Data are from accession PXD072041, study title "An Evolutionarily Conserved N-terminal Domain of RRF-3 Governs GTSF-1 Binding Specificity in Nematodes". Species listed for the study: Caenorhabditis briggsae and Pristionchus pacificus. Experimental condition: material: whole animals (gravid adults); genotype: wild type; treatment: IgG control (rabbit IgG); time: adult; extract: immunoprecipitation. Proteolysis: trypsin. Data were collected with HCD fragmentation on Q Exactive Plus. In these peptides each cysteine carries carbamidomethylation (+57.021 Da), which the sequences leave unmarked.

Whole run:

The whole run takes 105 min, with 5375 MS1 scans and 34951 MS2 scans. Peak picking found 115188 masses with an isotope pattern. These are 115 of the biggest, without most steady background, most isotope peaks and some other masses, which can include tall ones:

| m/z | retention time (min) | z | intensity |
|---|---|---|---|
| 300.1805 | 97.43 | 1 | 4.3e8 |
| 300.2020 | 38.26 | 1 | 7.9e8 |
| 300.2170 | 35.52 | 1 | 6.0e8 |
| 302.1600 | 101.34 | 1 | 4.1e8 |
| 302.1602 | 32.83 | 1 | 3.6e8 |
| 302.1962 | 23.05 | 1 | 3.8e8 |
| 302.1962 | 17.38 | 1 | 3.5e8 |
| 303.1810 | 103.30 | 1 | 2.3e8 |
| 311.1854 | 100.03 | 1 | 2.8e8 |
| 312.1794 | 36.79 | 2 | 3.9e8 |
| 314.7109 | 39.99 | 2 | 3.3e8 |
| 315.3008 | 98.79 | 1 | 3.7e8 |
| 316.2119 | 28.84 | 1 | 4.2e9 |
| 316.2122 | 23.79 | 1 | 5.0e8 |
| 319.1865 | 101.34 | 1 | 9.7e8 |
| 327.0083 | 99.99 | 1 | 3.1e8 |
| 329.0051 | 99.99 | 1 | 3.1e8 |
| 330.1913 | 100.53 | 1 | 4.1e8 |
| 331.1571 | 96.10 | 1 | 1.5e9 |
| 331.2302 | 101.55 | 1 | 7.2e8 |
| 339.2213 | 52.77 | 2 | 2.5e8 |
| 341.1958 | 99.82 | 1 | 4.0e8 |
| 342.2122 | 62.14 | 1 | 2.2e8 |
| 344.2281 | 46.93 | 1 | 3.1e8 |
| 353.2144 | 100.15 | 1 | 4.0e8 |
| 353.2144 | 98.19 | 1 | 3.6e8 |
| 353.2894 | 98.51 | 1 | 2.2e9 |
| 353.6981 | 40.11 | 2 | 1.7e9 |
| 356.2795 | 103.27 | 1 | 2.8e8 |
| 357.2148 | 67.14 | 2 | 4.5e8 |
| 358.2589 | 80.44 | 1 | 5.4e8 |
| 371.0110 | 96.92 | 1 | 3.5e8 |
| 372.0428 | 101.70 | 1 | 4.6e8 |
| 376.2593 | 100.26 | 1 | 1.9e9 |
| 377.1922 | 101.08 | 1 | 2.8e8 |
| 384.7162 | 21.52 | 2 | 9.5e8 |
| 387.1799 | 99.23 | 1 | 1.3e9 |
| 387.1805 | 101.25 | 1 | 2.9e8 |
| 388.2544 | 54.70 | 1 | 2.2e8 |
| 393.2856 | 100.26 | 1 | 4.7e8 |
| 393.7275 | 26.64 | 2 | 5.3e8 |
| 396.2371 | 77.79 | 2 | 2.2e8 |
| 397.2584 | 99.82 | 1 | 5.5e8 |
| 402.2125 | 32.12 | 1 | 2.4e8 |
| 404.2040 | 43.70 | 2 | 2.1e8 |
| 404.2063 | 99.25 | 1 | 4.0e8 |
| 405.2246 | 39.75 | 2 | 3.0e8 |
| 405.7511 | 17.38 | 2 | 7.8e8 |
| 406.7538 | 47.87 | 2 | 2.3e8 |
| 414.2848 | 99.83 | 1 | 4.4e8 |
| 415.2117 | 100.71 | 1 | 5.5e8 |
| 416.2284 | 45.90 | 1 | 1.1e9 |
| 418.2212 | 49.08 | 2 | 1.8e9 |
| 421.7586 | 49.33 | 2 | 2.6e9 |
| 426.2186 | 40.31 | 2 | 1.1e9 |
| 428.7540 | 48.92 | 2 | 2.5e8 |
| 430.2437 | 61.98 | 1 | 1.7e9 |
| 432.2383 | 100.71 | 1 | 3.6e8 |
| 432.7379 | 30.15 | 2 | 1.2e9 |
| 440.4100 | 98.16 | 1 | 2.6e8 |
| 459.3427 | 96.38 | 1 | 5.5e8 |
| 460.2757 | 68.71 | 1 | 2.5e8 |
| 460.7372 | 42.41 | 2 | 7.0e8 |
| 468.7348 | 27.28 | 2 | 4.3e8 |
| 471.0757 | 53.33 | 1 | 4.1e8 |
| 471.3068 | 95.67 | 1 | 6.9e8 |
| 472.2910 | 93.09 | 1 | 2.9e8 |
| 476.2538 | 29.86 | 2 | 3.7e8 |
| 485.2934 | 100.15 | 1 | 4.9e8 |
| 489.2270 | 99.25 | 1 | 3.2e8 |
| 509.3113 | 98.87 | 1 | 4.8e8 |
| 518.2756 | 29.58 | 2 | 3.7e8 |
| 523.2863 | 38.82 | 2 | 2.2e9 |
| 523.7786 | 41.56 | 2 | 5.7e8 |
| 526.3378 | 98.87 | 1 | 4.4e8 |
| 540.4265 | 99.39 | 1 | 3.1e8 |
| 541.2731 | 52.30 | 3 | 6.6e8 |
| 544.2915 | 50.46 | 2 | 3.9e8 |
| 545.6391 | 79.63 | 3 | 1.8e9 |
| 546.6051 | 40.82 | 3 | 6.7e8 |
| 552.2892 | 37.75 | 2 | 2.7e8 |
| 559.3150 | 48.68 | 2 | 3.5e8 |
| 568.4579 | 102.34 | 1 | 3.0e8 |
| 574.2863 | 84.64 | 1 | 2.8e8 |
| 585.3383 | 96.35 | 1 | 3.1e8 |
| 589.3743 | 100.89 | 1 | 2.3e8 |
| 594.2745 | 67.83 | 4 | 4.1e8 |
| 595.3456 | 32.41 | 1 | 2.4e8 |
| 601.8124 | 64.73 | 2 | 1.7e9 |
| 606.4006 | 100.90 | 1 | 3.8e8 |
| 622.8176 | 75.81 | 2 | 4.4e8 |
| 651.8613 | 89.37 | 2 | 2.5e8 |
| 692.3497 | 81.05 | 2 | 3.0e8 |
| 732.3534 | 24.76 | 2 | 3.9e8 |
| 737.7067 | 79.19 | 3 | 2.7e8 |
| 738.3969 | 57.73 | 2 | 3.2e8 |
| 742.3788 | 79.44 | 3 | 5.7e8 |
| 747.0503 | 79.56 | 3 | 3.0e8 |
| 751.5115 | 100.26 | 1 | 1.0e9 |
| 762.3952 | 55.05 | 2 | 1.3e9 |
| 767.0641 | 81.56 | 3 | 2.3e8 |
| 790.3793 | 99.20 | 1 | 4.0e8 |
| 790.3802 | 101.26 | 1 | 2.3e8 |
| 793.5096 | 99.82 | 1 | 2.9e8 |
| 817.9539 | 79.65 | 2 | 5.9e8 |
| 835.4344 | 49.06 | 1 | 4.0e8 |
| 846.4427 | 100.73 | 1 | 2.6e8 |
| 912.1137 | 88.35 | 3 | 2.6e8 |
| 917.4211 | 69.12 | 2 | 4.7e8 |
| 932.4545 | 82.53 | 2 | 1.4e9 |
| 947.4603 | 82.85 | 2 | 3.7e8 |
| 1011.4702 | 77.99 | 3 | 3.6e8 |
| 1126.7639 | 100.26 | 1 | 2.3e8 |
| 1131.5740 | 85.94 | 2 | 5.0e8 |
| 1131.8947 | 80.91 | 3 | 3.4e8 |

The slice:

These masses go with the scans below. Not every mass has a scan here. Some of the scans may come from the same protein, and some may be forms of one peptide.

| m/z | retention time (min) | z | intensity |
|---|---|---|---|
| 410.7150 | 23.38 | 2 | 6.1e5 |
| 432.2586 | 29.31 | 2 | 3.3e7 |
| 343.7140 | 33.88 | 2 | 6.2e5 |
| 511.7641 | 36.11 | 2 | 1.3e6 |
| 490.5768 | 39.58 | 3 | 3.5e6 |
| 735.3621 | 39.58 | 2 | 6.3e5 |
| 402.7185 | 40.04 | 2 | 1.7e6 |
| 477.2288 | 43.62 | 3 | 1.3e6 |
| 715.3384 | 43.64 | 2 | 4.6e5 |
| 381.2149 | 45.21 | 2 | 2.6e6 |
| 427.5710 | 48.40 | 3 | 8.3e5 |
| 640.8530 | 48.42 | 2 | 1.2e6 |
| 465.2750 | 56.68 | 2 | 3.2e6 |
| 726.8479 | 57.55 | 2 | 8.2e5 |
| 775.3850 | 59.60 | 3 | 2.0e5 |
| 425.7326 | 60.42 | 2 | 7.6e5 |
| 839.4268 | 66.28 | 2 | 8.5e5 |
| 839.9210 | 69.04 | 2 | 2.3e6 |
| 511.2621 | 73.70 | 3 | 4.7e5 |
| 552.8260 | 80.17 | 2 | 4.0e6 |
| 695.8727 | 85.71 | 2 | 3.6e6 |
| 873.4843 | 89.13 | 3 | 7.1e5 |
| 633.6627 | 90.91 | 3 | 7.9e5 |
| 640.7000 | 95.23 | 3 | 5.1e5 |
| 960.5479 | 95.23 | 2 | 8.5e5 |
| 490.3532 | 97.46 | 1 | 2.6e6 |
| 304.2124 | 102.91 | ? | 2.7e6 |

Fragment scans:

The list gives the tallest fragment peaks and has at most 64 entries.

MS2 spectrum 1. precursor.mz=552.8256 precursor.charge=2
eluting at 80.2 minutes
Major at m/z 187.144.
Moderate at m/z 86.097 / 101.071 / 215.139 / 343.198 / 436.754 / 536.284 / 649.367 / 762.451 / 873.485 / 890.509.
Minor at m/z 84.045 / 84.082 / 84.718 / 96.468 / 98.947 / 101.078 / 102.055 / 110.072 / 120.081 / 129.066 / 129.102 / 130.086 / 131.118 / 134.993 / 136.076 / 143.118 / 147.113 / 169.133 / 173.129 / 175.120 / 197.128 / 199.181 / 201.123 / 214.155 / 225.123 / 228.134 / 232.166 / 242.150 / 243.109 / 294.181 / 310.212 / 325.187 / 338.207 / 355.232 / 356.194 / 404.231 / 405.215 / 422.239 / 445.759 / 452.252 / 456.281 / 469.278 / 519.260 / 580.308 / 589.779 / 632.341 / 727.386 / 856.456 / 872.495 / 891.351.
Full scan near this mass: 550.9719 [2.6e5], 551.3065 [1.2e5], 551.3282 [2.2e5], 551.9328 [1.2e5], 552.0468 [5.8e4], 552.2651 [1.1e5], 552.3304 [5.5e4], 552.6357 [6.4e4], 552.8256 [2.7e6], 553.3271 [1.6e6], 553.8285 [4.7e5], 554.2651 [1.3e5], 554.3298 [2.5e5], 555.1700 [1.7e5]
Assignments: [(147.113, "y1"), (294.181, "y2"), (422.239, "y3"), (536.284, "y4"), (649.367, "y5"), (325.187, "y5^2+"), (762.451, "y6"), (890.509, "y7"), (445.759, "y7^2+"), (215.139, "b2"), (343.198, "b3"), (456.281, "b4"), (129.102, "y1-H2O"), (130.086, "y1-NH3"), (404.231, "y3-H2O"), (405.215, "y3-NH3"), (519.260, "y4-NH3"), (632.341, "y5-NH3"), (873.485, "y7-NH3"), (197.128, "b2-H2O"), (187.144, "a2"), (214.155, "internal-LQ-CO"), (228.134, "internal-LN"), (242.150, "internal-LQ"), (243.109, "internal-NQ"), (355.232, "internal-LQL"), (356.194, "internal-LNQ"), (469.278, "internal-QLLN"), (84.045, "Q-NH3 immonium"), (84.082, "K-NH3 immonium"), (86.097, "L/I immonium"), (101.071, "Q immonium"), (120.081, "F immonium")]
Candidates:
- TLQLLNQFK (0.99)

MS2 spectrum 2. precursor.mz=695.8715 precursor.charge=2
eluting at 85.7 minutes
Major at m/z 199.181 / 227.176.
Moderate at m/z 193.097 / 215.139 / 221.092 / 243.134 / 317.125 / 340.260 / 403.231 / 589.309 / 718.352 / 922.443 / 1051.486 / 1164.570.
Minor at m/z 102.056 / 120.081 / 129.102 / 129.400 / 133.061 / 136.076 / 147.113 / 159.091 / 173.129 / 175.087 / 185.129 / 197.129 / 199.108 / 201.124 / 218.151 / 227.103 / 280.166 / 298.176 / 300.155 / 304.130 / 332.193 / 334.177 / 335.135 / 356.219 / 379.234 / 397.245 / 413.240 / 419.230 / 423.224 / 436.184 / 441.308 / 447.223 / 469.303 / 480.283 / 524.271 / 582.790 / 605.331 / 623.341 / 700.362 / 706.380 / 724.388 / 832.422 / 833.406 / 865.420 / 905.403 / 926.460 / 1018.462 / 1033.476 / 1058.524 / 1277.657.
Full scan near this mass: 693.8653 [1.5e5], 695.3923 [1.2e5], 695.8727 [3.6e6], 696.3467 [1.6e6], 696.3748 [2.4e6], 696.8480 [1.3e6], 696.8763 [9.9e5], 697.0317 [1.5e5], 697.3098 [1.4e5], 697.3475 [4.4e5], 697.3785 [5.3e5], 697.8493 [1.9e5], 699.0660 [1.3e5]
Assignments: [(147.113, "y1"), (218.151, "y2"), (332.193, "y3"), (403.231, "y4"), (589.309, "y5"), (718.352, "y6"), (865.420, "y7"), (922.443, "y8"), (1051.486, "y9"), (1164.570, "y10"), (582.790, "y10^2+"), (1277.657, "y11"), (227.176, "b2"), (340.260, "b3"), (469.303, "b4"), (129.102, "y1-H2O"), (201.124, "y2-NH3"), (1033.476, "y9-H2O"), (199.181, "a2"), (441.308, "a4"), (215.139, "internal-IE-CO"), (243.134, "internal-IE"), (300.155, "internal-IEG"), (356.219, "internal-IIE"), (413.240, "internal-IIEG"), (447.223, "internal-IEGF"), (102.056, "E immonium"), (120.081, "F immonium"), (159.091, "W immonium")]
Candidates:
- LIIEGFEWANAK (0.99)

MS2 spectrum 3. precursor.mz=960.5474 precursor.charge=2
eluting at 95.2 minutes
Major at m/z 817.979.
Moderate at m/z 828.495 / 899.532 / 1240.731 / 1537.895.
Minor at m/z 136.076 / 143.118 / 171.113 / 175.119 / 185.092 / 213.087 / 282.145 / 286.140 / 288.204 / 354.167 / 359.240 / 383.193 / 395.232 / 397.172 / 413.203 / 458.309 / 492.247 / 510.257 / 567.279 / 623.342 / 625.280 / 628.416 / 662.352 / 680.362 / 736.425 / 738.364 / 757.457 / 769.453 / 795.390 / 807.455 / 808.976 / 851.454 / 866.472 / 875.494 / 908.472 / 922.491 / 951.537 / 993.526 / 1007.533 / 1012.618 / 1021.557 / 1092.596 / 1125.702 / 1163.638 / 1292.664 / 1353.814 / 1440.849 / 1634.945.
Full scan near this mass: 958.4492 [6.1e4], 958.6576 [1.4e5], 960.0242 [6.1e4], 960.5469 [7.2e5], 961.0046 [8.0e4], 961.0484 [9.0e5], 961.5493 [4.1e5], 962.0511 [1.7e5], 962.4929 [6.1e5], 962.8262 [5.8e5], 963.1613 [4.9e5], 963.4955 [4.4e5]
Assignments: [(175.119, "y1"), (288.204, "y2"), (359.240, "y3"), (458.309, "y4"), (628.416, "y6"), (757.457, "y7"), (828.495, "y8"), (899.532, "y9"), (1012.618, "y10"), (1125.702, "y11"), (1240.731, "y12"), (1353.814, "y13"), (1440.849, "y14"), (1537.895, "y15"), (769.453, "y15^2+"), (1634.945, "y16"), (817.979, "y16^2+"), (875.494, "y17^2+"), (171.113, "b2"), (286.140, "b3"), (383.193, "b4"), (567.279, "b6"), (680.362, "b7"), (795.390, "b8"), (908.472, "b9"), (1021.557, "b10"), (1092.596, "b11"), (1163.638, "b12"), (808.976, "y16-H2O^2+"), (662.352, "b7-H2O"), (143.118, "a2"), (951.537, "precursor-H2O^2+"), (185.092, "internal-PS"), (213.087, "internal-DP"), (282.145, "internal-PPS"), (395.232, "internal-PPSL"), (397.172, "internal-DPPS"), (413.203, "internal-PSLD"), (510.257, "internal-PPSLD"), (623.342, "internal-PPSLDL")]
Candidates:
- GIDPPSLDLLAAEGIVALR (0.99)

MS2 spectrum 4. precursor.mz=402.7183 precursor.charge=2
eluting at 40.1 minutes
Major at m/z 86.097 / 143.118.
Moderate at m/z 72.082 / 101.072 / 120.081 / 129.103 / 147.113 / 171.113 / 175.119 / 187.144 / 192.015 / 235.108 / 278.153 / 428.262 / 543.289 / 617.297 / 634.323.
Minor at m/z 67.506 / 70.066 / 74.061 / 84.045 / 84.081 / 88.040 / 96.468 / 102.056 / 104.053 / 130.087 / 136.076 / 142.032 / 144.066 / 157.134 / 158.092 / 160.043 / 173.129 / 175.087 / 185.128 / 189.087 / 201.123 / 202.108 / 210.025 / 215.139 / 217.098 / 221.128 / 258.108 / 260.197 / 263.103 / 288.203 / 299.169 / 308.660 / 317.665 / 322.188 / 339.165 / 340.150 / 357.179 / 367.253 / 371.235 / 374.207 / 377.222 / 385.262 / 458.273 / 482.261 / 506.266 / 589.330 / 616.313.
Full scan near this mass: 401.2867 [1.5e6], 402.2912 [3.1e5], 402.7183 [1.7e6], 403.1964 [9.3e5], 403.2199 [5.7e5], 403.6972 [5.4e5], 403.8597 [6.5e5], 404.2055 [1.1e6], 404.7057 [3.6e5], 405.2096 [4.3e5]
Assignments: [(147.113, "y1"), (278.153, "y2"), (377.222, "y3"), (506.266, "y4"), (634.323, "y5"), (317.665, "y5^2+"), (374.207, "y6^2+"), (171.113, "b2"), (299.169, "b3"), (129.103, "y1-H2O"), (130.087, "y1-NH3"), (616.313, "y5-H2O"), (617.297, "y5-NH3"), (308.660, "y5-H2O^2+"), (143.118, "a2"), (258.108, "internal-QE"), (339.165, "internal-QEV-H2O"), (357.179, "internal-QEV"), (72.082, "V immonium"), (84.045, "E-H2O immonium"), (84.081, "K-NH3 immonium"), (86.097, "L/I immonium"), (101.072, "Q immonium"), (102.056, "E immonium"), (104.053, "M immonium")]
Candidates:
- GLQEVMK (0.99)

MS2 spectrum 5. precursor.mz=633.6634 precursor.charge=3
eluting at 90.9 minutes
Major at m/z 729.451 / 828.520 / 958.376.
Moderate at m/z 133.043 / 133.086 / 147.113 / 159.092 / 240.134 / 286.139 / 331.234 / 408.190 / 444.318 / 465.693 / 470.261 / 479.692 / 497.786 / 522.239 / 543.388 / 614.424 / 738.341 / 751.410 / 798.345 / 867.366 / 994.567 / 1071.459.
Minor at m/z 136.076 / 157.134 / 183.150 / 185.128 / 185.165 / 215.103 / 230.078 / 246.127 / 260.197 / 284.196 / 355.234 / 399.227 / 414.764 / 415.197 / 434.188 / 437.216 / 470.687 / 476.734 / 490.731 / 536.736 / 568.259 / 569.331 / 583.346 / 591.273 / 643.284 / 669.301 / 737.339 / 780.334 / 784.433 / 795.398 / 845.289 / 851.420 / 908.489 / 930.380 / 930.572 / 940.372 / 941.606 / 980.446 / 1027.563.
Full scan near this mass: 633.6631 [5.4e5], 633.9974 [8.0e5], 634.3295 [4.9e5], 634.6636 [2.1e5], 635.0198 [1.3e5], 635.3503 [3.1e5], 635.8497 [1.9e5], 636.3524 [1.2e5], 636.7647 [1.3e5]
Assignments: [(147.113, "y1"), (260.197, "y2"), (331.234, "y3"), (444.318, "y4"), (543.388, "y5"), (614.424, "y6"), (729.451, "y7"), (828.520, "y8"), (414.764, "y8^2+"), (941.606, "y9"), (185.128, "b2"), (437.216, "b4"), (568.259, "b5"), (669.301, "b6"), (798.345, "b7"), (958.376, "b8"), (479.692, "b8^2+"), (1071.459, "b9"), (643.284, "b11^2+"), (780.334, "b7-H2O"), (940.372, "b8-H2O"), (470.687, "b8-H2O^2+"), (157.134, "a2"), (930.380, "a8"), (215.103, "internal-VD"), (284.196, "internal-AVL"), (286.139, "internal-VDA"), (355.234, "internal-AVLA"), (399.227, "internal-IVDA"), (133.043, "C(cam) immonium")]
Candidates:
- LADHMTECIVDAVLAIK (0.99)

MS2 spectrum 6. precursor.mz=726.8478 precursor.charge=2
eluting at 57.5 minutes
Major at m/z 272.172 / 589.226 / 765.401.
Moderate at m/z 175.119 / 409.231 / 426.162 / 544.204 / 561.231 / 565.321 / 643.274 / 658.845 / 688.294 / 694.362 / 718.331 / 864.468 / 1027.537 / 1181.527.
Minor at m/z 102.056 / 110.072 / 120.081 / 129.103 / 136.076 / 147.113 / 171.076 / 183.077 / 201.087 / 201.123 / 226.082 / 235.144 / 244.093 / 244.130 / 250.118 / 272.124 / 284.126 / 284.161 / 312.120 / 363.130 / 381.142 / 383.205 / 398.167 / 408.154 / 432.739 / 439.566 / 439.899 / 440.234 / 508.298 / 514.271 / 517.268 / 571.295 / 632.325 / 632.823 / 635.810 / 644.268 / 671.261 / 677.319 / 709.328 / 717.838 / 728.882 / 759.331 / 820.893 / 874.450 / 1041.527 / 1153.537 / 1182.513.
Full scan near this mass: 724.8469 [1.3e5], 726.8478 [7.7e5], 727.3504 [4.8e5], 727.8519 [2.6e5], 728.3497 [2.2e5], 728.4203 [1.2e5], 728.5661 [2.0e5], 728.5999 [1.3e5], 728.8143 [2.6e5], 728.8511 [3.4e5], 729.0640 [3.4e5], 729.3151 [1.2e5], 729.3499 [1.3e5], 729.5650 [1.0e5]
Assignments: [(175.119, "y1"), (272.172, "y2"), (409.231, "y3"), (508.298, "y4"), (565.321, "y5"), (694.362, "y6"), (765.401, "y7"), (383.205, "y7^2+"), (864.468, "y8"), (432.739, "y8^2+"), (1027.537, "y9"), (514.271, "y9^2+"), (571.295, "y10^2+"), (635.810, "y11^2+"), (183.077, "b2"), (312.120, "b3"), (426.162, "b4"), (589.226, "b5"), (688.294, "b6"), (759.331, "b7"), (1181.527, "b11"), (408.154, "b4-H2O"), (671.261, "b6-NH3"), (284.126, "a3"), (398.167, "a4"), (561.231, "a5"), (717.838, "precursor-H2O^2+"), (718.331, "precursor-NH3^2+"), (201.087, "internal-AE"), (226.082, "internal-EN-H2O"), (244.093, "internal-EN"), (102.056, "E immonium"), (110.072, "H immonium"), (136.076, "Y immonium")]
Candidates:
- [Gln->pyro-Glu]-QAENYVAEGVHPR (0.99)

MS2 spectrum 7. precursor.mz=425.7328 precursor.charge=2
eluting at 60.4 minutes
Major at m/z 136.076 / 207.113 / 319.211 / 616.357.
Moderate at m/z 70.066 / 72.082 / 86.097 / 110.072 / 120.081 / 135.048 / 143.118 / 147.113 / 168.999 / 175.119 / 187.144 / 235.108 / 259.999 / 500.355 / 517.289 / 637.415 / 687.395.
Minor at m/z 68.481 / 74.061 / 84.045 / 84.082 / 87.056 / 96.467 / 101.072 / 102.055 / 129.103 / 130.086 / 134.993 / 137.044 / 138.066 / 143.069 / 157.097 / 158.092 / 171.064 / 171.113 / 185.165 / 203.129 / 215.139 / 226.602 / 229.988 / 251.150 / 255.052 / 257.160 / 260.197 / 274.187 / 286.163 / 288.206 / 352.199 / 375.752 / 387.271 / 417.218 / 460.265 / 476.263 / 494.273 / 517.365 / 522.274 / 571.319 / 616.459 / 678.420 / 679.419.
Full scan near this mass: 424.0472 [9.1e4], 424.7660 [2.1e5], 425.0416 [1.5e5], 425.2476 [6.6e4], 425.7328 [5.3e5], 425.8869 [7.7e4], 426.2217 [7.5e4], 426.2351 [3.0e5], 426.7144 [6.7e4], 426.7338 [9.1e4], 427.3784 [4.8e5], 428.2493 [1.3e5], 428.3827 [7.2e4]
Assignments: nothing assigned
Candidates: unassigned

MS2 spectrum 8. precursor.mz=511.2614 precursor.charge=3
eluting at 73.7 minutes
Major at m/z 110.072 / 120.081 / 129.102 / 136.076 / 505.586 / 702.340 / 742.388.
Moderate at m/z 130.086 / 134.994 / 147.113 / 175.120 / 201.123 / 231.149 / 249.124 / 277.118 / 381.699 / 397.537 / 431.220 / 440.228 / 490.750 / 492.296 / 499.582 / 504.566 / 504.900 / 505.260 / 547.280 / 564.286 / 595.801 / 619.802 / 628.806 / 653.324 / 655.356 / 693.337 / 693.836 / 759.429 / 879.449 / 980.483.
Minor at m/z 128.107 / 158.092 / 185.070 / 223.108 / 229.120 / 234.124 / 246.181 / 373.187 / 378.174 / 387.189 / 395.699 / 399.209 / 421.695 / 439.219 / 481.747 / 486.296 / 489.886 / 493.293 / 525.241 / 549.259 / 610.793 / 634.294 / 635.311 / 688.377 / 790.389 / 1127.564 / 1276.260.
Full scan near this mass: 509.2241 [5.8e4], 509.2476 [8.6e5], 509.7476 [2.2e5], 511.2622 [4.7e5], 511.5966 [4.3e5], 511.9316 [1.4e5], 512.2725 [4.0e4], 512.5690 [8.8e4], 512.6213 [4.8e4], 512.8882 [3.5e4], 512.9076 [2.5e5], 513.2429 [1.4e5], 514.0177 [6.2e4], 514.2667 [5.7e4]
Assignments: [(175.120, "y1"), (492.296, "y4"), (655.356, "y5"), (742.388, "y6"), (879.449, "y7"), (440.228, "y7^2+"), (980.483, "y8"), (490.750, "y8^2+"), (1127.564, "y9"), (564.286, "y9^2+"), (628.806, "y10^2+"), (702.340, "y11^2+"), (653.324, "b5"), (790.389, "b6"), (395.699, "b6^2+"), (439.219, "b7^2+"), (549.259, "b9^2+"), (158.092, "y1-NH3"), (431.220, "y7-H2O^2+"), (481.747, "y8-H2O^2+"), (619.802, "y10-H2O^2+"), (693.337, "y11-H2O^2+"), (693.836, "y11-NH3^2+"), (635.311, "b5-H2O"), (387.189, "b6-NH3^2+"), (505.260, "precursor-H2O^3+"), (505.586, "precursor-NH3^3+"), (249.124, "internal-FT"), (277.118, "internal-FE"), (110.072, "H immonium"), (120.081, "F immonium"), (136.076, "Y immonium")]
Candidates:
- KFEFTHSYGLFR (0.99)

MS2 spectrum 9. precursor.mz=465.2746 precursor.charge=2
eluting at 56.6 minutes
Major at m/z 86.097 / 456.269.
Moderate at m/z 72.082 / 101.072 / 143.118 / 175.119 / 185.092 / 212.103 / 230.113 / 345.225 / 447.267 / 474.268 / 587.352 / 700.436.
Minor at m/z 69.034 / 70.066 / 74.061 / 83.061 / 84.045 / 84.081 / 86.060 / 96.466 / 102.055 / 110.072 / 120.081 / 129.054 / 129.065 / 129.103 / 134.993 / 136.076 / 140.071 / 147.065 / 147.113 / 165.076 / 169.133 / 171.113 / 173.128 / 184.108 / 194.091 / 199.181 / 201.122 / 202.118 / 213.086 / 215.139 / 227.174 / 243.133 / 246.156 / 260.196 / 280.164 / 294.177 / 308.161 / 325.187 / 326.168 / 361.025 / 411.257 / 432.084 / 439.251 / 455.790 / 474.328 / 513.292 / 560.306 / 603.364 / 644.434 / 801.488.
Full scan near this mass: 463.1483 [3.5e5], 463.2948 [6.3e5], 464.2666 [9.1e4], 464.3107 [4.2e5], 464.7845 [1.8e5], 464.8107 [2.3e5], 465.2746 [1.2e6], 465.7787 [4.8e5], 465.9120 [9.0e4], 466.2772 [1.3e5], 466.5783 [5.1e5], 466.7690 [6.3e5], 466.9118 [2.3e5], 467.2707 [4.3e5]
Assignments: [(175.119, "y1"), (246.156, "y2"), (345.225, "y3"), (474.268, "y4"), (587.352, "y5"), (294.177, "y5^2+"), (700.436, "y6"), (801.488, "y7"), (230.113, "b2"), (212.103, "b2-H2O"), (213.086, "b2-NH3"), (325.187, "b3-H2O"), (326.168, "b3-NH3"), (439.251, "b4-NH3"), (101.072, "a1"), (202.118, "a2"), (456.269, "precursor-H2O^2+"), (143.118, "internal-VA-CO"), (171.113, "internal-VA"), (199.181, "internal-LL-CO"), (215.139, "internal-TL"), (227.174, "internal-LL"), (243.133, "internal-LE"), (72.082, "V immonium"), (74.061, "T immonium"), (84.045, "E-H2O immonium"), (86.097, "L/I immonium"), (102.055, "E immonium")]
Candidates:
- QTLLEVAR (0.99)

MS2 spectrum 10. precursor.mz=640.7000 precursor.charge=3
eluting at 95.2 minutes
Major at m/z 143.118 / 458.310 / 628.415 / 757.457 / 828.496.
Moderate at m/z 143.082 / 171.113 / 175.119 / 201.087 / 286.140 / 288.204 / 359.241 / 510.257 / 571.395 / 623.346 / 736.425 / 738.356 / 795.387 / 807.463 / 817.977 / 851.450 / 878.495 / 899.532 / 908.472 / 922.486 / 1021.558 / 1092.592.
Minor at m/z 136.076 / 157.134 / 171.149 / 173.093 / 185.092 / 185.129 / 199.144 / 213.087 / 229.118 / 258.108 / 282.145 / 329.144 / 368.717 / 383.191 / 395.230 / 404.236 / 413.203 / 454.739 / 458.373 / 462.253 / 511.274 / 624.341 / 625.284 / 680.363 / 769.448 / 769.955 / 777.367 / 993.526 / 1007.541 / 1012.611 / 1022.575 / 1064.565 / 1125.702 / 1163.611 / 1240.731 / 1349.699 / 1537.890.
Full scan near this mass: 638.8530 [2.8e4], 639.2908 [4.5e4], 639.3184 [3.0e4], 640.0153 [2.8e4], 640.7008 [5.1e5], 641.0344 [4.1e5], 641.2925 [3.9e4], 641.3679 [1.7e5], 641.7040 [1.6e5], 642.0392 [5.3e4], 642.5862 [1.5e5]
The same neutral mass as scan 3, in a different charge state and at about the same time. Shared peaks include scan 3's y8, y9, y10, y11, y12, y15, y15^2+ and y16^2+.
Assignments: [(175.119, "y1"), (288.204, "y2"), (359.241, "y3"), (458.310, "y4"), (571.395, "y5"), (628.415, "y6"), (757.457, "y7"), (828.496, "y8"), (899.532, "y9"), (1012.611, "y10"), (1125.702, "y11"), (1240.731, "y12"), (1537.890, "y15"), (769.448, "y15^2+"), (817.977, "y16^2+"), (171.113, "b2"), (286.140, "b3"), (383.191, "b4"), (680.363, "b7"), (795.387, "b8"), (908.472, "b9"), (1021.558, "b10"), (1092.592, "b11"), (1349.699, "b14"), (143.118, "a2"), (143.082, "internal-AA"), (157.134, "internal-LA-CO"), (173.093, "internal-AE-CO"), (185.092, "internal-PS"), (185.129, "internal-LA"), (201.087, "internal-AE"), (213.087, "internal-DP"), (229.118, "internal-ID"), (258.108, "internal-AEG"), (282.145, "internal-PPS"), (329.144, "internal-AAEG"), (395.230, "internal-PPSL"), (413.203, "internal-PSLD"), (510.257, "internal-PPSLD"), (769.955, "y15^2+ isotope")]
Candidates:
- GIDPPSLDLLAAEGIVALR (0.99)

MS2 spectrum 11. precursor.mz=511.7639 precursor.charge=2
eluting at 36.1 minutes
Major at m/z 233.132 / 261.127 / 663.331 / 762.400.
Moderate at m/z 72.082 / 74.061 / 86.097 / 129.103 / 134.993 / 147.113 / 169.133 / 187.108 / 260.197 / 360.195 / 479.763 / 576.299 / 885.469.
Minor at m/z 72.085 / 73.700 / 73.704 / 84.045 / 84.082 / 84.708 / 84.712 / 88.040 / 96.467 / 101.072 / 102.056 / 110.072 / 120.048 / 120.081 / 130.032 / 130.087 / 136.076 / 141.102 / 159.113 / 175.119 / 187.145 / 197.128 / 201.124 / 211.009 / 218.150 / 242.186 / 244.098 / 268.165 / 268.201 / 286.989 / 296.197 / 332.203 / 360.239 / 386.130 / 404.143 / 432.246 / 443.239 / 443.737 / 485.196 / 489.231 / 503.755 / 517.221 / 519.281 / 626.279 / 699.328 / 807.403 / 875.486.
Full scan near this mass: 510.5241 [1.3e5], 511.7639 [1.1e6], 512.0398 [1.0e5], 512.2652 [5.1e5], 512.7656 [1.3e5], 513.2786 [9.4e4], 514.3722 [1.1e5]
Assignments: [(147.113, "y1"), (260.197, "y2"), (432.246, "y4"), (519.281, "y5"), (576.299, "y6"), (663.331, "y7"), (762.400, "y8"), (875.486, "y9"), (261.127, "b2"), (360.195, "b3"), (129.103, "y1-H2O"), (130.087, "y1-NH3"), (242.186, "y2-H2O"), (197.128, "b2-CH4SO"), (296.197, "b3-CH4SO"), (699.328, "b8-CH4SO"), (120.048, "a1"), (233.132, "a2"), (332.203, "a3"), (479.763, "precursor-CH4SO^2+"), (159.113, "internal-VS-CO"), (187.108, "internal-VS"), (72.082, "V immonium"), (84.082, "K-NH3 immonium"), (86.097, "L/I immonium"), (88.040, "D immonium")]
Candidates:
- M[Oxidation]LVSGSGDIK (0.99)

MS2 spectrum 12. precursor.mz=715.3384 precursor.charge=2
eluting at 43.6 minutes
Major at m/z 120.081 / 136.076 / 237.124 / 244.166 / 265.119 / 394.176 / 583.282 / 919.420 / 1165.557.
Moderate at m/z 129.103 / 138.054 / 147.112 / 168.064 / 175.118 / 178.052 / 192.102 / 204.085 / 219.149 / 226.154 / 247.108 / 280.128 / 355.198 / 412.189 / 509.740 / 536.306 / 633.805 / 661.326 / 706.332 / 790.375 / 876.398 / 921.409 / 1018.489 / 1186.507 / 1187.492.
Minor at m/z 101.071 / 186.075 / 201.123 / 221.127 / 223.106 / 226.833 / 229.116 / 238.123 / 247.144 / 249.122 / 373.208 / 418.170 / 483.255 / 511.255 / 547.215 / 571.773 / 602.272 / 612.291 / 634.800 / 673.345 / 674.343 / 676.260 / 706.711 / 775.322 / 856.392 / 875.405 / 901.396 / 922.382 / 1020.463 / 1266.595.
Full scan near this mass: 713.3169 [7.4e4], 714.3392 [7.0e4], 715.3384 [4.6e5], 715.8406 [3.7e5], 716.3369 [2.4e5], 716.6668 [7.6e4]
Assignments: [(147.112, "y1"), (244.166, "y2"), (373.208, "y3"), (790.375, "y6"), (919.420, "y7"), (1018.489, "y8"), (1165.557, "y9"), (583.282, "y9^2+"), (1266.595, "y10"), (633.805, "y10^2+"), (265.119, "b2"), (412.189, "b3"), (511.255, "b4"), (1186.507, "b9"), (129.103, "y1-H2O"), (226.154, "y2-H2O"), (355.198, "y3-H2O"), (247.108, "b2-H2O"), (394.176, "b3-H2O"), (237.124, "a2"), (706.332, "precursor-H2O^2+"), (201.123, "internal-VE-CO"), (219.149, "internal-FV-CO"), (221.127, "internal-TF-CO"), (229.116, "internal-VE"), (247.144, "internal-FV"), (249.122, "internal-TF"), (547.215, "internal-EECK"), (120.081, "F immonium"), (136.076, "Y immonium")]
Candidates:
- YTFVEECKEPK (0.99)

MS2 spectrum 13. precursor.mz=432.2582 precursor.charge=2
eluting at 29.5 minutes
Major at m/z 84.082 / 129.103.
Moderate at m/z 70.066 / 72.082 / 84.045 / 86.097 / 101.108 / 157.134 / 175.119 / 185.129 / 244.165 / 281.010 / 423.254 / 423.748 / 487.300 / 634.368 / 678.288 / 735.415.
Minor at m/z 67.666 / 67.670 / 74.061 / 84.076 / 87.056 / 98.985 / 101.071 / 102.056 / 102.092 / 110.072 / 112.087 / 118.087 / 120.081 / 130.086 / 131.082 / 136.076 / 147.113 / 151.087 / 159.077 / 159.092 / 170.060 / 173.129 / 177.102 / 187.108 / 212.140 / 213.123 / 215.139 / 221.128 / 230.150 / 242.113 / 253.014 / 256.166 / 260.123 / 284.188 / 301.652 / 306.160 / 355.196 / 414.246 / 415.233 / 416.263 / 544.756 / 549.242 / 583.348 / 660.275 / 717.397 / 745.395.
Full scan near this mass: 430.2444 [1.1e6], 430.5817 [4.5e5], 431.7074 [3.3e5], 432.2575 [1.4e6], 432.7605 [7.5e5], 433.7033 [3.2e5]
Assignments: [(175.119, "y1"), (416.263, "y4"), (487.300, "y5"), (634.368, "y6"), (735.415, "y7"), (230.150, "b2"), (212.140, "b2-H2O"), (213.123, "b2-NH3"), (101.108, "a1"), (423.254, "precursor-H2O^2+"), (423.748, "precursor-NH3^2+"), (74.061, "T immonium"), (84.082, "K-NH3 immonium"), (86.097, "L/I immonium"), (112.087, "R-NH3 immonium"), (120.081, "F immonium")]
Candidates:
- KTFAGALR (0.90)

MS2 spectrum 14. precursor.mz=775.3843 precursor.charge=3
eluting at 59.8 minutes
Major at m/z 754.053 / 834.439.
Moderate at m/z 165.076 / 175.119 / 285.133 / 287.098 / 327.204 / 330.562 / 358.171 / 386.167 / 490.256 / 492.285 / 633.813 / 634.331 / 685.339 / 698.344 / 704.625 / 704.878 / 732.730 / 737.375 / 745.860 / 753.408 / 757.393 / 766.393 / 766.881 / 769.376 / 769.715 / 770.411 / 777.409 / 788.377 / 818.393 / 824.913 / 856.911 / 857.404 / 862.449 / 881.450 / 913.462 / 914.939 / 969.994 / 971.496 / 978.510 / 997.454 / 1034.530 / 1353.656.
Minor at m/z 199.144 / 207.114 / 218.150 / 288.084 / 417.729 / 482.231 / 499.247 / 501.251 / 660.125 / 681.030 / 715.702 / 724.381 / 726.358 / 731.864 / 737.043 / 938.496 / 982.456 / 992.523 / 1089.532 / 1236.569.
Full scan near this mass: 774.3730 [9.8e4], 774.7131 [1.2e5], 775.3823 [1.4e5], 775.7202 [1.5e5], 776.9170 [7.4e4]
Assignments: [(218.150, "y2"), (737.375, "y7"), (834.439, "y8"), (417.729, "y8^2+"), (971.496, "y9"), (788.377, "y14^2+"), (856.911, "y15^2+"), (913.462, "y16^2+"), (969.994, "y17^2+"), (737.043, "y20^3+"), (287.098, "b3"), (386.167, "b4"), (499.247, "b5"), (1353.656, "b12"), (745.860, "b13^2+"), (997.454, "b18^2+"), (1089.532, "b20^2+"), (824.913, "y15-CH4SO^2+"), (881.450, "y16-CH4SO^2+"), (482.231, "b5-NH3"), (914.939, "b17-H2O^2+"), (358.171, "a4"), (754.053, "precursor-CH4SO^3+"), (769.376, "precursor-H2O^3+"), (769.715, "precursor-NH3^3+"), (327.204, "internal-NVL")]
Candidates:
- DGNVLLHEM[Oxidation]SIQHPTASM[Oxidation]IAK (0.99)

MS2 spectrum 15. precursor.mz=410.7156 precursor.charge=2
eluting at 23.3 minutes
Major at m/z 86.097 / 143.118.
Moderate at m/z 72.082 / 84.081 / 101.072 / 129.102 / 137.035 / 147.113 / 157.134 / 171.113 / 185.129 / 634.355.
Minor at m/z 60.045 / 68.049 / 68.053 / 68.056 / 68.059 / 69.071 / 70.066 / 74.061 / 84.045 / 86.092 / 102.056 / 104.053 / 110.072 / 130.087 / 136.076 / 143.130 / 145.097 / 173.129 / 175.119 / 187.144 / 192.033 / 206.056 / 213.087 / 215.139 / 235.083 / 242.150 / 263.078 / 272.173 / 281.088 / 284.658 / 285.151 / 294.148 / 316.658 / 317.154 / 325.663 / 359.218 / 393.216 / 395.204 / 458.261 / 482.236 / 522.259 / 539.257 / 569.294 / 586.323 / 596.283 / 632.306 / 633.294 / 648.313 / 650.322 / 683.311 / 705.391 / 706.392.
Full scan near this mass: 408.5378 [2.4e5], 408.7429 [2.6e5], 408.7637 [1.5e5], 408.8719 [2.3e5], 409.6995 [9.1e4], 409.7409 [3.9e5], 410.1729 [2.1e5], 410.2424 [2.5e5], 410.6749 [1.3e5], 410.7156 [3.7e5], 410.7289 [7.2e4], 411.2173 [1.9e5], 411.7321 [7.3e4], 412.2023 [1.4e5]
Relative to scan 4, the neutral mass is about 15.99 Da heavier. The peaks in common include that scan's b2 and y1. Shifted by that mass, divided by the ion's charge: that scan's y2 to 294.148, y3 to 393.216, y4 to 522.259, y5 to 650.322, y5^2+ to 325.663.
Assignments: [(147.113, "y1"), (294.148, "y2"), (393.216, "y3"), (522.259, "y4"), (650.322, "y5"), (325.663, "y5^2+"), (171.113, "b2"), (129.102, "y1-H2O"), (130.087, "y1-NH3"), (458.261, "y4-CH4SO"), (586.323, "y5-CH4SO"), (632.306, "y5-H2O"), (633.294, "y5-NH3"), (316.658, "y5-H2O^2+"), (143.118, "a2"), (242.150, "internal-LQ"), (72.082, "V immonium"), (84.045, "E-H2O immonium"), (84.081, "K-NH3 immonium"), (86.097, "L/I immonium"), (101.072, "Q immonium"), (102.056, "E immonium"), (104.053, "M immonium")]
Candidates:
- GLQEVM[Oxidation]K (0.99)

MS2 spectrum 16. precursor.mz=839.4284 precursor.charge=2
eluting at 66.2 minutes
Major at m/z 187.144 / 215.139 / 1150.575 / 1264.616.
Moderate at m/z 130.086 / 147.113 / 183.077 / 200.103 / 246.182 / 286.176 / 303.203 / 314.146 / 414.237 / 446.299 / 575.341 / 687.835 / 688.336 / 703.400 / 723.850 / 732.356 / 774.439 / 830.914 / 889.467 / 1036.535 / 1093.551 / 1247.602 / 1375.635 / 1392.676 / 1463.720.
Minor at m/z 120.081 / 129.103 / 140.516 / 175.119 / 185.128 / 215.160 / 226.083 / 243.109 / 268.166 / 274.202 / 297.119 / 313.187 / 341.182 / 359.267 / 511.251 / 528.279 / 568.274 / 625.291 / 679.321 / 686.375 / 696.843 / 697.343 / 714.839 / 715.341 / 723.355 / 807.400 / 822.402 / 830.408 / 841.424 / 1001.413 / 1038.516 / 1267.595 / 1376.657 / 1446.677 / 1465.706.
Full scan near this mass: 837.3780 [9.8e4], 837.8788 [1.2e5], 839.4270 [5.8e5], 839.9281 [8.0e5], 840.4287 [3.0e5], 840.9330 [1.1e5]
Assignments: [(147.113, "y1"), (246.182, "y2"), (359.267, "y3"), (446.299, "y4"), (575.341, "y5"), (703.400, "y6"), (774.439, "y7"), (889.467, "y8"), (1036.535, "y9"), (1093.551, "y10"), (1150.575, "y11"), (1264.616, "y12"), (1392.676, "y13"), (696.843, "y13^2+"), (1463.720, "y14"), (732.356, "y14^2+"), (215.139, "b2"), (286.176, "b3"), (414.237, "b4"), (528.279, "b5"), (129.103, "y1-H2O"), (130.086, "y1-NH3"), (686.375, "y6-NH3"), (1247.602, "y12-NH3"), (1375.635, "y13-NH3"), (687.835, "y13-H2O^2+"), (688.336, "y13-NH3^2+"), (1446.677, "y14-NH3"), (723.355, "y14-H2O^2+"), (723.850, "y14-NH3^2+"), (268.166, "b3-H2O"), (511.251, "b5-NH3"), (568.274, "b6-NH3"), (625.291, "b7-NH3"), (187.144, "a2"), (830.914, "precursor-NH3^2+"), (185.128, "internal-LA"), (200.103, "internal-AQ"), (243.109, "internal-QN"), (313.187, "internal-LAQ"), (314.146, "internal-AQN"), (120.081, "F immonium"), (697.343, "y13^2+ isotope")]
Candidates:
- TLAQNGGFDAQESIVK (0.99)

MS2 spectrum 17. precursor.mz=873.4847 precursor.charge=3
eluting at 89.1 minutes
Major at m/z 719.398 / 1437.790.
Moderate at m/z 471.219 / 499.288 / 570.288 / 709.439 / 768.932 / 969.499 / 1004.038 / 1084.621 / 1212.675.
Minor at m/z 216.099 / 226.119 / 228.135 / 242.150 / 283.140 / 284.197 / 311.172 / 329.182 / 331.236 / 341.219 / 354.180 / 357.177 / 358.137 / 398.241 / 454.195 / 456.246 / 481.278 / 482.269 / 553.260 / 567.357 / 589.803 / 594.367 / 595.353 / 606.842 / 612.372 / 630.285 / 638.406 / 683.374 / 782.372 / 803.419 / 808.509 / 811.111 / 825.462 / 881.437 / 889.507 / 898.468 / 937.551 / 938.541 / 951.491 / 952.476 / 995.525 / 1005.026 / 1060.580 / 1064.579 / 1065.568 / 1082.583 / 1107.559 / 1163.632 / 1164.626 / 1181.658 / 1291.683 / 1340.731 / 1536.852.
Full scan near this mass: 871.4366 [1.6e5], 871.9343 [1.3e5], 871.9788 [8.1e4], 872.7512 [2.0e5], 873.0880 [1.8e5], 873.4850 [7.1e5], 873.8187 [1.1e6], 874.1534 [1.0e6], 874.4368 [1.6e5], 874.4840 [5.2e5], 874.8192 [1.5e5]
Assignments: [(331.236, "y3"), (567.357, "y5"), (638.406, "y6"), (709.439, "y7"), (808.509, "y8"), (937.551, "y9"), (1084.621, "y10"), (1212.675, "y12"), (606.842, "y12^2+"), (1340.731, "y14"), (1437.790, "y15"), (719.398, "y15^2+"), (1536.852, "y16"), (768.932, "y16^2+"), (825.462, "y17^2+"), (889.507, "y19^2+"), (1004.038, "y21^2+"), (1060.580, "y22^2+"), (284.197, "b3"), (398.241, "b4"), (499.288, "b5"), (612.372, "b6"), (898.468, "b9"), (969.499, "b10"), (1082.583, "b11"), (1181.658, "b12"), (995.525, "y21-NH3^2+"), (481.278, "b5-H2O"), (482.269, "b5-NH3"), (594.367, "b6-H2O"), (595.353, "b6-NH3"), (881.437, "b9-NH3"), (951.491, "b10-H2O"), (952.476, "b10-NH3"), (1064.579, "b11-H2O"), (1065.568, "b11-NH3"), (1163.632, "b12-H2O"), (1164.626, "b12-NH3"), (216.099, "internal-NT"), (226.119, "internal-PGA"), (228.135, "internal-LN"), (242.150, "internal-GAL"), (283.140, "internal-PGAG"), (311.172, "internal-LNT-H2O"), (329.182, "internal-LNT"), (341.219, "internal-GALV"), (354.180, "internal-PGAGA"), (357.177, "internal-DGAL"), (358.137, "internal-NDGA")]
Candidates:
- AVLNTINDGALVPGAGAFEVAAHVALK (0.99)

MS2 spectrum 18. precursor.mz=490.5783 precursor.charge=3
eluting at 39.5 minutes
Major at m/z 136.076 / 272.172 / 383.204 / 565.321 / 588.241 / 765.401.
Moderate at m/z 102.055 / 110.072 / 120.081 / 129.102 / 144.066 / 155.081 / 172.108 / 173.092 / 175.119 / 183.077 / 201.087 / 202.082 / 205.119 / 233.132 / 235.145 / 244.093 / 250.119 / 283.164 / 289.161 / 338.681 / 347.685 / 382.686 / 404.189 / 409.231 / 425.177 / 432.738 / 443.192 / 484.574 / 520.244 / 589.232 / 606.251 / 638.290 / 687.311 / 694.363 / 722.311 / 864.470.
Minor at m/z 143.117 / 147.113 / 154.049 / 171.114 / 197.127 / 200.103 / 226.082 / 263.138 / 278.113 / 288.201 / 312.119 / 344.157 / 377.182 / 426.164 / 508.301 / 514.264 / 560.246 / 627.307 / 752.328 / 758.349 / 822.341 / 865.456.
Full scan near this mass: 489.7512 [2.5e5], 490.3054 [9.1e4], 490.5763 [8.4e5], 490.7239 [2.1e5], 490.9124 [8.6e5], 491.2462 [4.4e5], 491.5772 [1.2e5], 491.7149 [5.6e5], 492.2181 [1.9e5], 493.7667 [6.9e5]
Relative to scan 6, the neutral mass is about 17.03 Da heavier. The peaks in common include scan 6's y4, y5, y6, y7, y7^2+, y8, y8^2+ and y9^2+. Shifted by that mass: that scan's b2 to 200.103, b4 to 443.192, b5 to 606.251.
Assignments: [(175.119, "y1"), (272.172, "y2"), (409.231, "y3"), (205.119, "y3^2+"), (508.301, "y4"), (565.321, "y5"), (283.164, "y5^2+"), (694.363, "y6"), (347.685, "y6^2+"), (765.401, "y7"), (383.204, "y7^2+"), (864.470, "y8"), (432.738, "y8^2+"), (514.264, "y9^2+"), (200.103, "b2"), (443.192, "b4"), (606.251, "b5"), (338.681, "y6-H2O^2+"), (183.077, "b2-NH3"), (312.119, "b3-NH3"), (425.177, "b4-H2O"), (426.164, "b4-NH3"), (588.241, "b5-H2O"), (687.311, "b6-H2O"), (758.349, "b7-H2O"), (172.108, "a2"), (484.574, "precursor-H2O^3+"), (143.117, "internal-VA-CO"), (171.114, "internal-VA"), (173.092, "internal-AE-CO"), (201.087, "internal-AE"), (226.082, "internal-EN-H2O"), (235.145, "internal-YV-CO"), (244.093, "internal-EN"), (250.119, "internal-NY-CO"), (263.138, "internal-YV"), (278.113, "internal-NY"), (377.182, "internal-NYV"), (102.055, "E immonium"), (110.072, "H immonium"), (136.076, "Y immonium")]
Candidates:
- QAENYVAEGVHPR (0.99)

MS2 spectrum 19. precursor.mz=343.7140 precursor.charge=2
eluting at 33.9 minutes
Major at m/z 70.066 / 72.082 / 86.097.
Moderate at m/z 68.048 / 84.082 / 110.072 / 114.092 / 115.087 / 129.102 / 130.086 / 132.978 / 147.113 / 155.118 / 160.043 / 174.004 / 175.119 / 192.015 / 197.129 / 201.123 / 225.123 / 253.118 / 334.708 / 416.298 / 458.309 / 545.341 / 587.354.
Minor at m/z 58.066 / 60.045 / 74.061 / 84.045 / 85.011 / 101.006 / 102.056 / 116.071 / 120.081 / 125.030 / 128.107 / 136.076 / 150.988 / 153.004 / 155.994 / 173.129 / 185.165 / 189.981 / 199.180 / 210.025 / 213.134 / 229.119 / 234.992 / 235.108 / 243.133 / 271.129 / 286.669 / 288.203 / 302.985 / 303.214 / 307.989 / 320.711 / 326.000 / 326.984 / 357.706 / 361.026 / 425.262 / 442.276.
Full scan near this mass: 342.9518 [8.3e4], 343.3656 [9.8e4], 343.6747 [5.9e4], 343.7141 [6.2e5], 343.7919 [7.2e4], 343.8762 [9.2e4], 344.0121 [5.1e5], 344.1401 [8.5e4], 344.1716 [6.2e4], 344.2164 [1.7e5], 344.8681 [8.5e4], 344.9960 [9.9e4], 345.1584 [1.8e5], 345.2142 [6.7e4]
Assignments: nothing assigned
Candidates: not identified

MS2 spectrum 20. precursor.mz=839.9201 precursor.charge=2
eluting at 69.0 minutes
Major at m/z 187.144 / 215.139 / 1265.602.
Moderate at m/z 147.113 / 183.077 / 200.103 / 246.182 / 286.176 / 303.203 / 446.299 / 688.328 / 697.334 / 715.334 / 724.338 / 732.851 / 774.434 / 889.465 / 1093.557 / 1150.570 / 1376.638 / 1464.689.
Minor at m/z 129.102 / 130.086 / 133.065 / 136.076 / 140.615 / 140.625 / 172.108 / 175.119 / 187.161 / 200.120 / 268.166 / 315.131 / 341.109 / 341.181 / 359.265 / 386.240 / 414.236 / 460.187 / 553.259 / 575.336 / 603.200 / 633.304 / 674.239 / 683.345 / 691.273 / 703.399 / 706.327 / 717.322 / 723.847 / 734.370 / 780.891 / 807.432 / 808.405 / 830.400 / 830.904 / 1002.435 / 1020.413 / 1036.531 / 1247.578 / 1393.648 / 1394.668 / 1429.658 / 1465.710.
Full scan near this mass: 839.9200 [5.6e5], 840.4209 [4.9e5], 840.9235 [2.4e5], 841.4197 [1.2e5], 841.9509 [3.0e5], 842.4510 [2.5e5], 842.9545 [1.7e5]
Against scan 16, this peptide measures about 0.98 Da heavier. Shared peaks include scan 16's y4, y5, y6, y7, y8, y9, y10 and y11. Moved by the same mass, divided by the ion's charge: scan 16's y12 to 1265.602, y13 to 1393.648, y13^2+ to 697.334, y14 to 1464.689, y14^2+ to 732.851.
Assignments: [(147.113, "y1"), (246.182, "y2"), (359.265, "y3"), (446.299, "y4"), (575.336, "y5"), (703.399, "y6"), (774.434, "y7"), (889.465, "y8"), (1036.531, "y9"), (1093.557, "y10"), (1150.570, "y11"), (1265.602, "y12"), (633.304, "y12^2+"), (1393.648, "y13"), (697.334, "y13^2+"), (1464.689, "y14"), (732.851, "y14^2+"), (215.139, "b2"), (286.176, "b3"), (414.236, "b4"), (129.102, "y1-H2O"), (130.086, "y1-NH3"), (1247.578, "y12-H2O"), (1376.638, "y13-NH3"), (688.328, "y13-H2O^2+"), (723.847, "y14-H2O^2+"), (724.338, "y14-NH3^2+"), (268.166, "b3-H2O"), (187.144, "a2"), (386.240, "a4"), (830.904, "precursor-H2O^2+"), (172.108, "internal-AQ-CO"), (200.103, "internal-AQ"), (315.131, "internal-AQN[Deamidated]")]
Candidates:
- TLAQN[Deamidated]GGFDAQESIVK (0.99)

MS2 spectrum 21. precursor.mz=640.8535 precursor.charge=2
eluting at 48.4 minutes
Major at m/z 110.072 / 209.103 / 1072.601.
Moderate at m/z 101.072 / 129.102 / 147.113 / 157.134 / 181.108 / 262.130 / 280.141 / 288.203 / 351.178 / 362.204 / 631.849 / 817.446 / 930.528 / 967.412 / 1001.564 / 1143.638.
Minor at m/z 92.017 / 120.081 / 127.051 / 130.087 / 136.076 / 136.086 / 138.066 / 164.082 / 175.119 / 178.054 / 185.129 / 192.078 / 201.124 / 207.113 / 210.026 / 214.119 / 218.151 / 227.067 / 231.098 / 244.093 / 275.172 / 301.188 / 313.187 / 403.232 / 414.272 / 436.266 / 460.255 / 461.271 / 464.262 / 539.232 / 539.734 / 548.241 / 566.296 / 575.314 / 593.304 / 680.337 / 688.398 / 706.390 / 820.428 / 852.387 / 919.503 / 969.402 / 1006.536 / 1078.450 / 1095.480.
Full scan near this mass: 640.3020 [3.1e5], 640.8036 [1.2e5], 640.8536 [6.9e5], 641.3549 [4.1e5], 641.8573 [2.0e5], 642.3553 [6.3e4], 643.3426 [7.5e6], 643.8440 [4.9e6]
Assignments: [(147.113, "y1"), (218.151, "y2"), (275.172, "y3"), (362.204, "y4"), (461.271, "y5"), (575.314, "y6"), (688.398, "y7"), (817.446, "y8"), (930.528, "y9"), (1001.564, "y10"), (1072.601, "y11"), (1143.638, "y12"), (209.103, "b2"), (280.141, "b3"), (351.178, "b4"), (464.262, "b5"), (593.304, "b6"), (706.390, "b7"), (820.428, "b8"), (919.503, "b9"), (460.255, "b9^2+"), (1006.536, "b10"), (129.102, "y1-H2O"), (130.087, "y1-NH3"), (201.124, "y2-NH3"), (262.130, "b3-H2O"), (181.108, "a2"), (436.266, "a5"), (631.849, "precursor-H2O^2+"), (157.134, "internal-AL-CO"), (185.129, "internal-AL"), (214.119, "internal-NV"), (110.072, "H immonium")]
Candidates:
- HAAALELNVSGAK (0.99)

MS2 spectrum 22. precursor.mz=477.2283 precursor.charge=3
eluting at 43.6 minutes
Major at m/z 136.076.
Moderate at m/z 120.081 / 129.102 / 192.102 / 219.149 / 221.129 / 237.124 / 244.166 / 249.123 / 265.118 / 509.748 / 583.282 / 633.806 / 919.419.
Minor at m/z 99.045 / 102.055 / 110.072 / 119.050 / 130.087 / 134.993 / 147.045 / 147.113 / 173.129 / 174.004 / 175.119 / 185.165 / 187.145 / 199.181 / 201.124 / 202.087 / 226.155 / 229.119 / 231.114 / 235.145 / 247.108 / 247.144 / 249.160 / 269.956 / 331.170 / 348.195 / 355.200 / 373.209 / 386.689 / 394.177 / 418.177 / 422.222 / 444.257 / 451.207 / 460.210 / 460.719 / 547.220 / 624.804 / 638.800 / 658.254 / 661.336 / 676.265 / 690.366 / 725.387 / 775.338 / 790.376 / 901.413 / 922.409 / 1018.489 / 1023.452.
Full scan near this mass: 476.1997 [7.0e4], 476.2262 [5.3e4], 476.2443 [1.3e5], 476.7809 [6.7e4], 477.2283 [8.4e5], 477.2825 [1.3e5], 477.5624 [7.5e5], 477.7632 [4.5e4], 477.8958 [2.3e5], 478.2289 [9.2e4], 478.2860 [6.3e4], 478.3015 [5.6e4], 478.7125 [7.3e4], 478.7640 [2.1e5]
The same neutral mass as scan 12, in a different charge state and at about the same time. Recurring here: that scan's y1, y2, y3, y6, y7, y8, y9^2+ and y10^2+.
Assignments: [(147.113, "y1"), (244.166, "y2"), (373.209, "y3"), (661.336, "y5"), (331.170, "y5^2+"), (790.376, "y6"), (919.419, "y7"), (460.210, "y7^2+"), (1018.489, "y8"), (509.748, "y8^2+"), (583.282, "y9^2+"), (633.806, "y10^2+"), (265.118, "b2"), (129.102, "y1-H2O"), (130.087, "y1-NH3"), (226.155, "y2-H2O"), (355.200, "y3-H2O"), (386.689, "y6-H2O^2+"), (901.413, "y7-H2O"), (451.207, "y7-H2O^2+"), (624.804, "y10-H2O^2+"), (247.108, "b2-H2O"), (394.177, "b3-H2O"), (237.124, "a2"), (201.124, "internal-VE-CO"), (219.149, "internal-FV-CO"), (221.129, "internal-TF-CO"), (229.119, "internal-VE"), (231.114, "internal-TF-H2O"), (247.144, "internal-FV"), (249.123, "internal-TF"), (418.177, "internal-ECK"), (547.220, "internal-EECK"), (102.055, "E immonium"), (120.081, "F immonium"), (136.076, "Y immonium")]
Candidates:
- YTFVEECKEPK (0.99)

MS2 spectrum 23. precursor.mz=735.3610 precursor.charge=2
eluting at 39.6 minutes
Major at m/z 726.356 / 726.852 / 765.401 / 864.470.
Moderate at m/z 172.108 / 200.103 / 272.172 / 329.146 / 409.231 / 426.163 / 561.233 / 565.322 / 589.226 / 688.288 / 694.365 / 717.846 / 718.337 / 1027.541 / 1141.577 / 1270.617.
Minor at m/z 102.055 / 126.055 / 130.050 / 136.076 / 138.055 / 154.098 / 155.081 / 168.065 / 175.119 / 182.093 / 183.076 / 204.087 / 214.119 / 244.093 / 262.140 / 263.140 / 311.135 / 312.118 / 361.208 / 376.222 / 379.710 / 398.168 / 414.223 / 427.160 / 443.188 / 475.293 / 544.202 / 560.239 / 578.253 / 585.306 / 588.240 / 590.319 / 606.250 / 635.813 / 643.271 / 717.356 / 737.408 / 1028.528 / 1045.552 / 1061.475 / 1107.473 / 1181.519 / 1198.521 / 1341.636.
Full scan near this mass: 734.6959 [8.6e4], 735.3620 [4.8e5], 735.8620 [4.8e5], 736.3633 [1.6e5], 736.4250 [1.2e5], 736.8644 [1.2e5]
Same neutral mass as scan 18, at another charge and at about the same time. Recurring here: scan 18's b5, y1, y2, y3, y5, y6, y7 and y8.
Assignments: [(175.119, "y1"), (272.172, "y2"), (409.231, "y3"), (565.322, "y5"), (694.365, "y6"), (765.401, "y7"), (864.470, "y8"), (1027.541, "y9"), (1141.577, "y10"), (1270.617, "y11"), (635.813, "y11^2+"), (200.103, "b2"), (329.146, "b3"), (443.188, "b4"), (606.250, "b5"), (182.093, "b2-H2O"), (183.076, "b2-NH3"), (311.135, "b3-H2O"), (312.118, "b3-NH3"), (426.163, "b4-NH3"), (588.240, "b5-H2O"), (589.226, "b5-NH3"), (688.288, "b6-NH3"), (1181.519, "b11-NH3"), (172.108, "a2"), (578.253, "a5"), (726.356, "precursor-H2O^2+"), (726.852, "precursor-NH3^2+"), (244.093, "internal-EN"), (263.140, "internal-YV"), (102.055, "E immonium"), (136.076, "Y immonium")]
Candidates:
- QAENYVAEGVHPR (0.99)

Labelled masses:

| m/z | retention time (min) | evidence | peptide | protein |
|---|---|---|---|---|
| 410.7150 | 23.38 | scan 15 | GLQEVM[Oxidation]K | Cct-6 (A0A8R1Z1A9) |
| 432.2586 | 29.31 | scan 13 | KTFAGALR | Uncharacterized protein (A0A2A6BKQ8) |
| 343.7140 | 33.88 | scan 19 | unknown | - |
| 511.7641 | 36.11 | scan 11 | M[Oxidation]LVSGSGDIK | Cct-6 (A0A8R1Z1A9) |
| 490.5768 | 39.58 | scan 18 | QAENYVAEGVHPR | Cct-6 (A0A8R1Z1A9) |
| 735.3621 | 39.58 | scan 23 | QAENYVAEGVHPR | Cct-6 (A0A8R1Z1A9) |
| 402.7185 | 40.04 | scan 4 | GLQEVMK | Cct-6 (A0A8R1Z1A9) |
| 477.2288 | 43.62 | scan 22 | YTFVEECKEPK | Cct-6 (A0A8R1Z1A9) |
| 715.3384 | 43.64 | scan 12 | YTFVEECKEPK | Cct-6 (A0A8R1Z1A9) |
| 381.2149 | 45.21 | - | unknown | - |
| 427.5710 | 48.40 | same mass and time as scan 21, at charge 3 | HAAALELNVSGAK | Cct-6 (A0A8R1Z1A9) |
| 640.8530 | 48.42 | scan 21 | HAAALELNVSGAK | Cct-6 (A0A8R1Z1A9) |
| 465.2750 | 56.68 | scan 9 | QTLLEVAR | Cct-6 (A0A8R1Z1A9) |
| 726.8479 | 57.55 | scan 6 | [Gln->pyro-Glu]-QAENYVAEGVHPR | Cct-6 (A0A8R1Z1A9) |
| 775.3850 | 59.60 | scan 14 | DGNVLLHEM[Oxidation]SIQHPTASM[Oxidation]IAK | Cct-6 (A0A8R1Z1A9) |
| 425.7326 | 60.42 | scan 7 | unknown | - |
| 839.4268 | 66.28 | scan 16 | TLAQNGGFDAQESIVK | Cct-6 (A0A8R1Z1A9) |
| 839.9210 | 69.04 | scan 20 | TLAQN[Deamidated]GGFDAQESIVK | Cct-6 (A0A8R1Z1A9) |
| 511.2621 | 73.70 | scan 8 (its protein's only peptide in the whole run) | KFEFTHSYGLFR | Lipase maturation factor (A0A2A6B2N4) (rests on one peptide) |
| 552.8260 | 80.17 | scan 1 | TLQLLNQFK | Cct-6 (A0A8R1Z1A9) |
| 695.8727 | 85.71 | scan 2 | LIIEGFEWANAK | Cct-6 (A0A8R1Z1A9) |
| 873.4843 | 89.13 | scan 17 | AVLNTINDGALVPGAGAFEVAAHVALK | Cct-6 (A0A8R1Z1A9) |
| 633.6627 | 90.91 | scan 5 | LADHMTECIVDAVLAIK | Cct-6 (A0A8R1Z1A9) |
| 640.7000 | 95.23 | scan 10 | GIDPPSLDLLAAEGIVALR | Cct-6 (A0A8R1Z1A9) |
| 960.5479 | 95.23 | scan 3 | GIDPPSLDLLAAEGIVALR | Cct-6 (A0A8R1Z1A9) |
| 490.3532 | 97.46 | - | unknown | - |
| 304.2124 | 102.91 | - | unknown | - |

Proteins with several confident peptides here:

- Scans 1, 2, 3, 4, 5, 6, 9, 10, 11, 12, 14, 15, 16, 17, 18, 20, 21, 22 and 23: 13 peptides of Cct-6 (WBGene00281866, A0A8R1Z1A9, Pristionchus pacificus). These scans cover residues 16-35, 46-55, 59-79, 105-138, 146-153, 164-180, 296-314, 360-370, 397-423 and 450-465 of its 532 residues.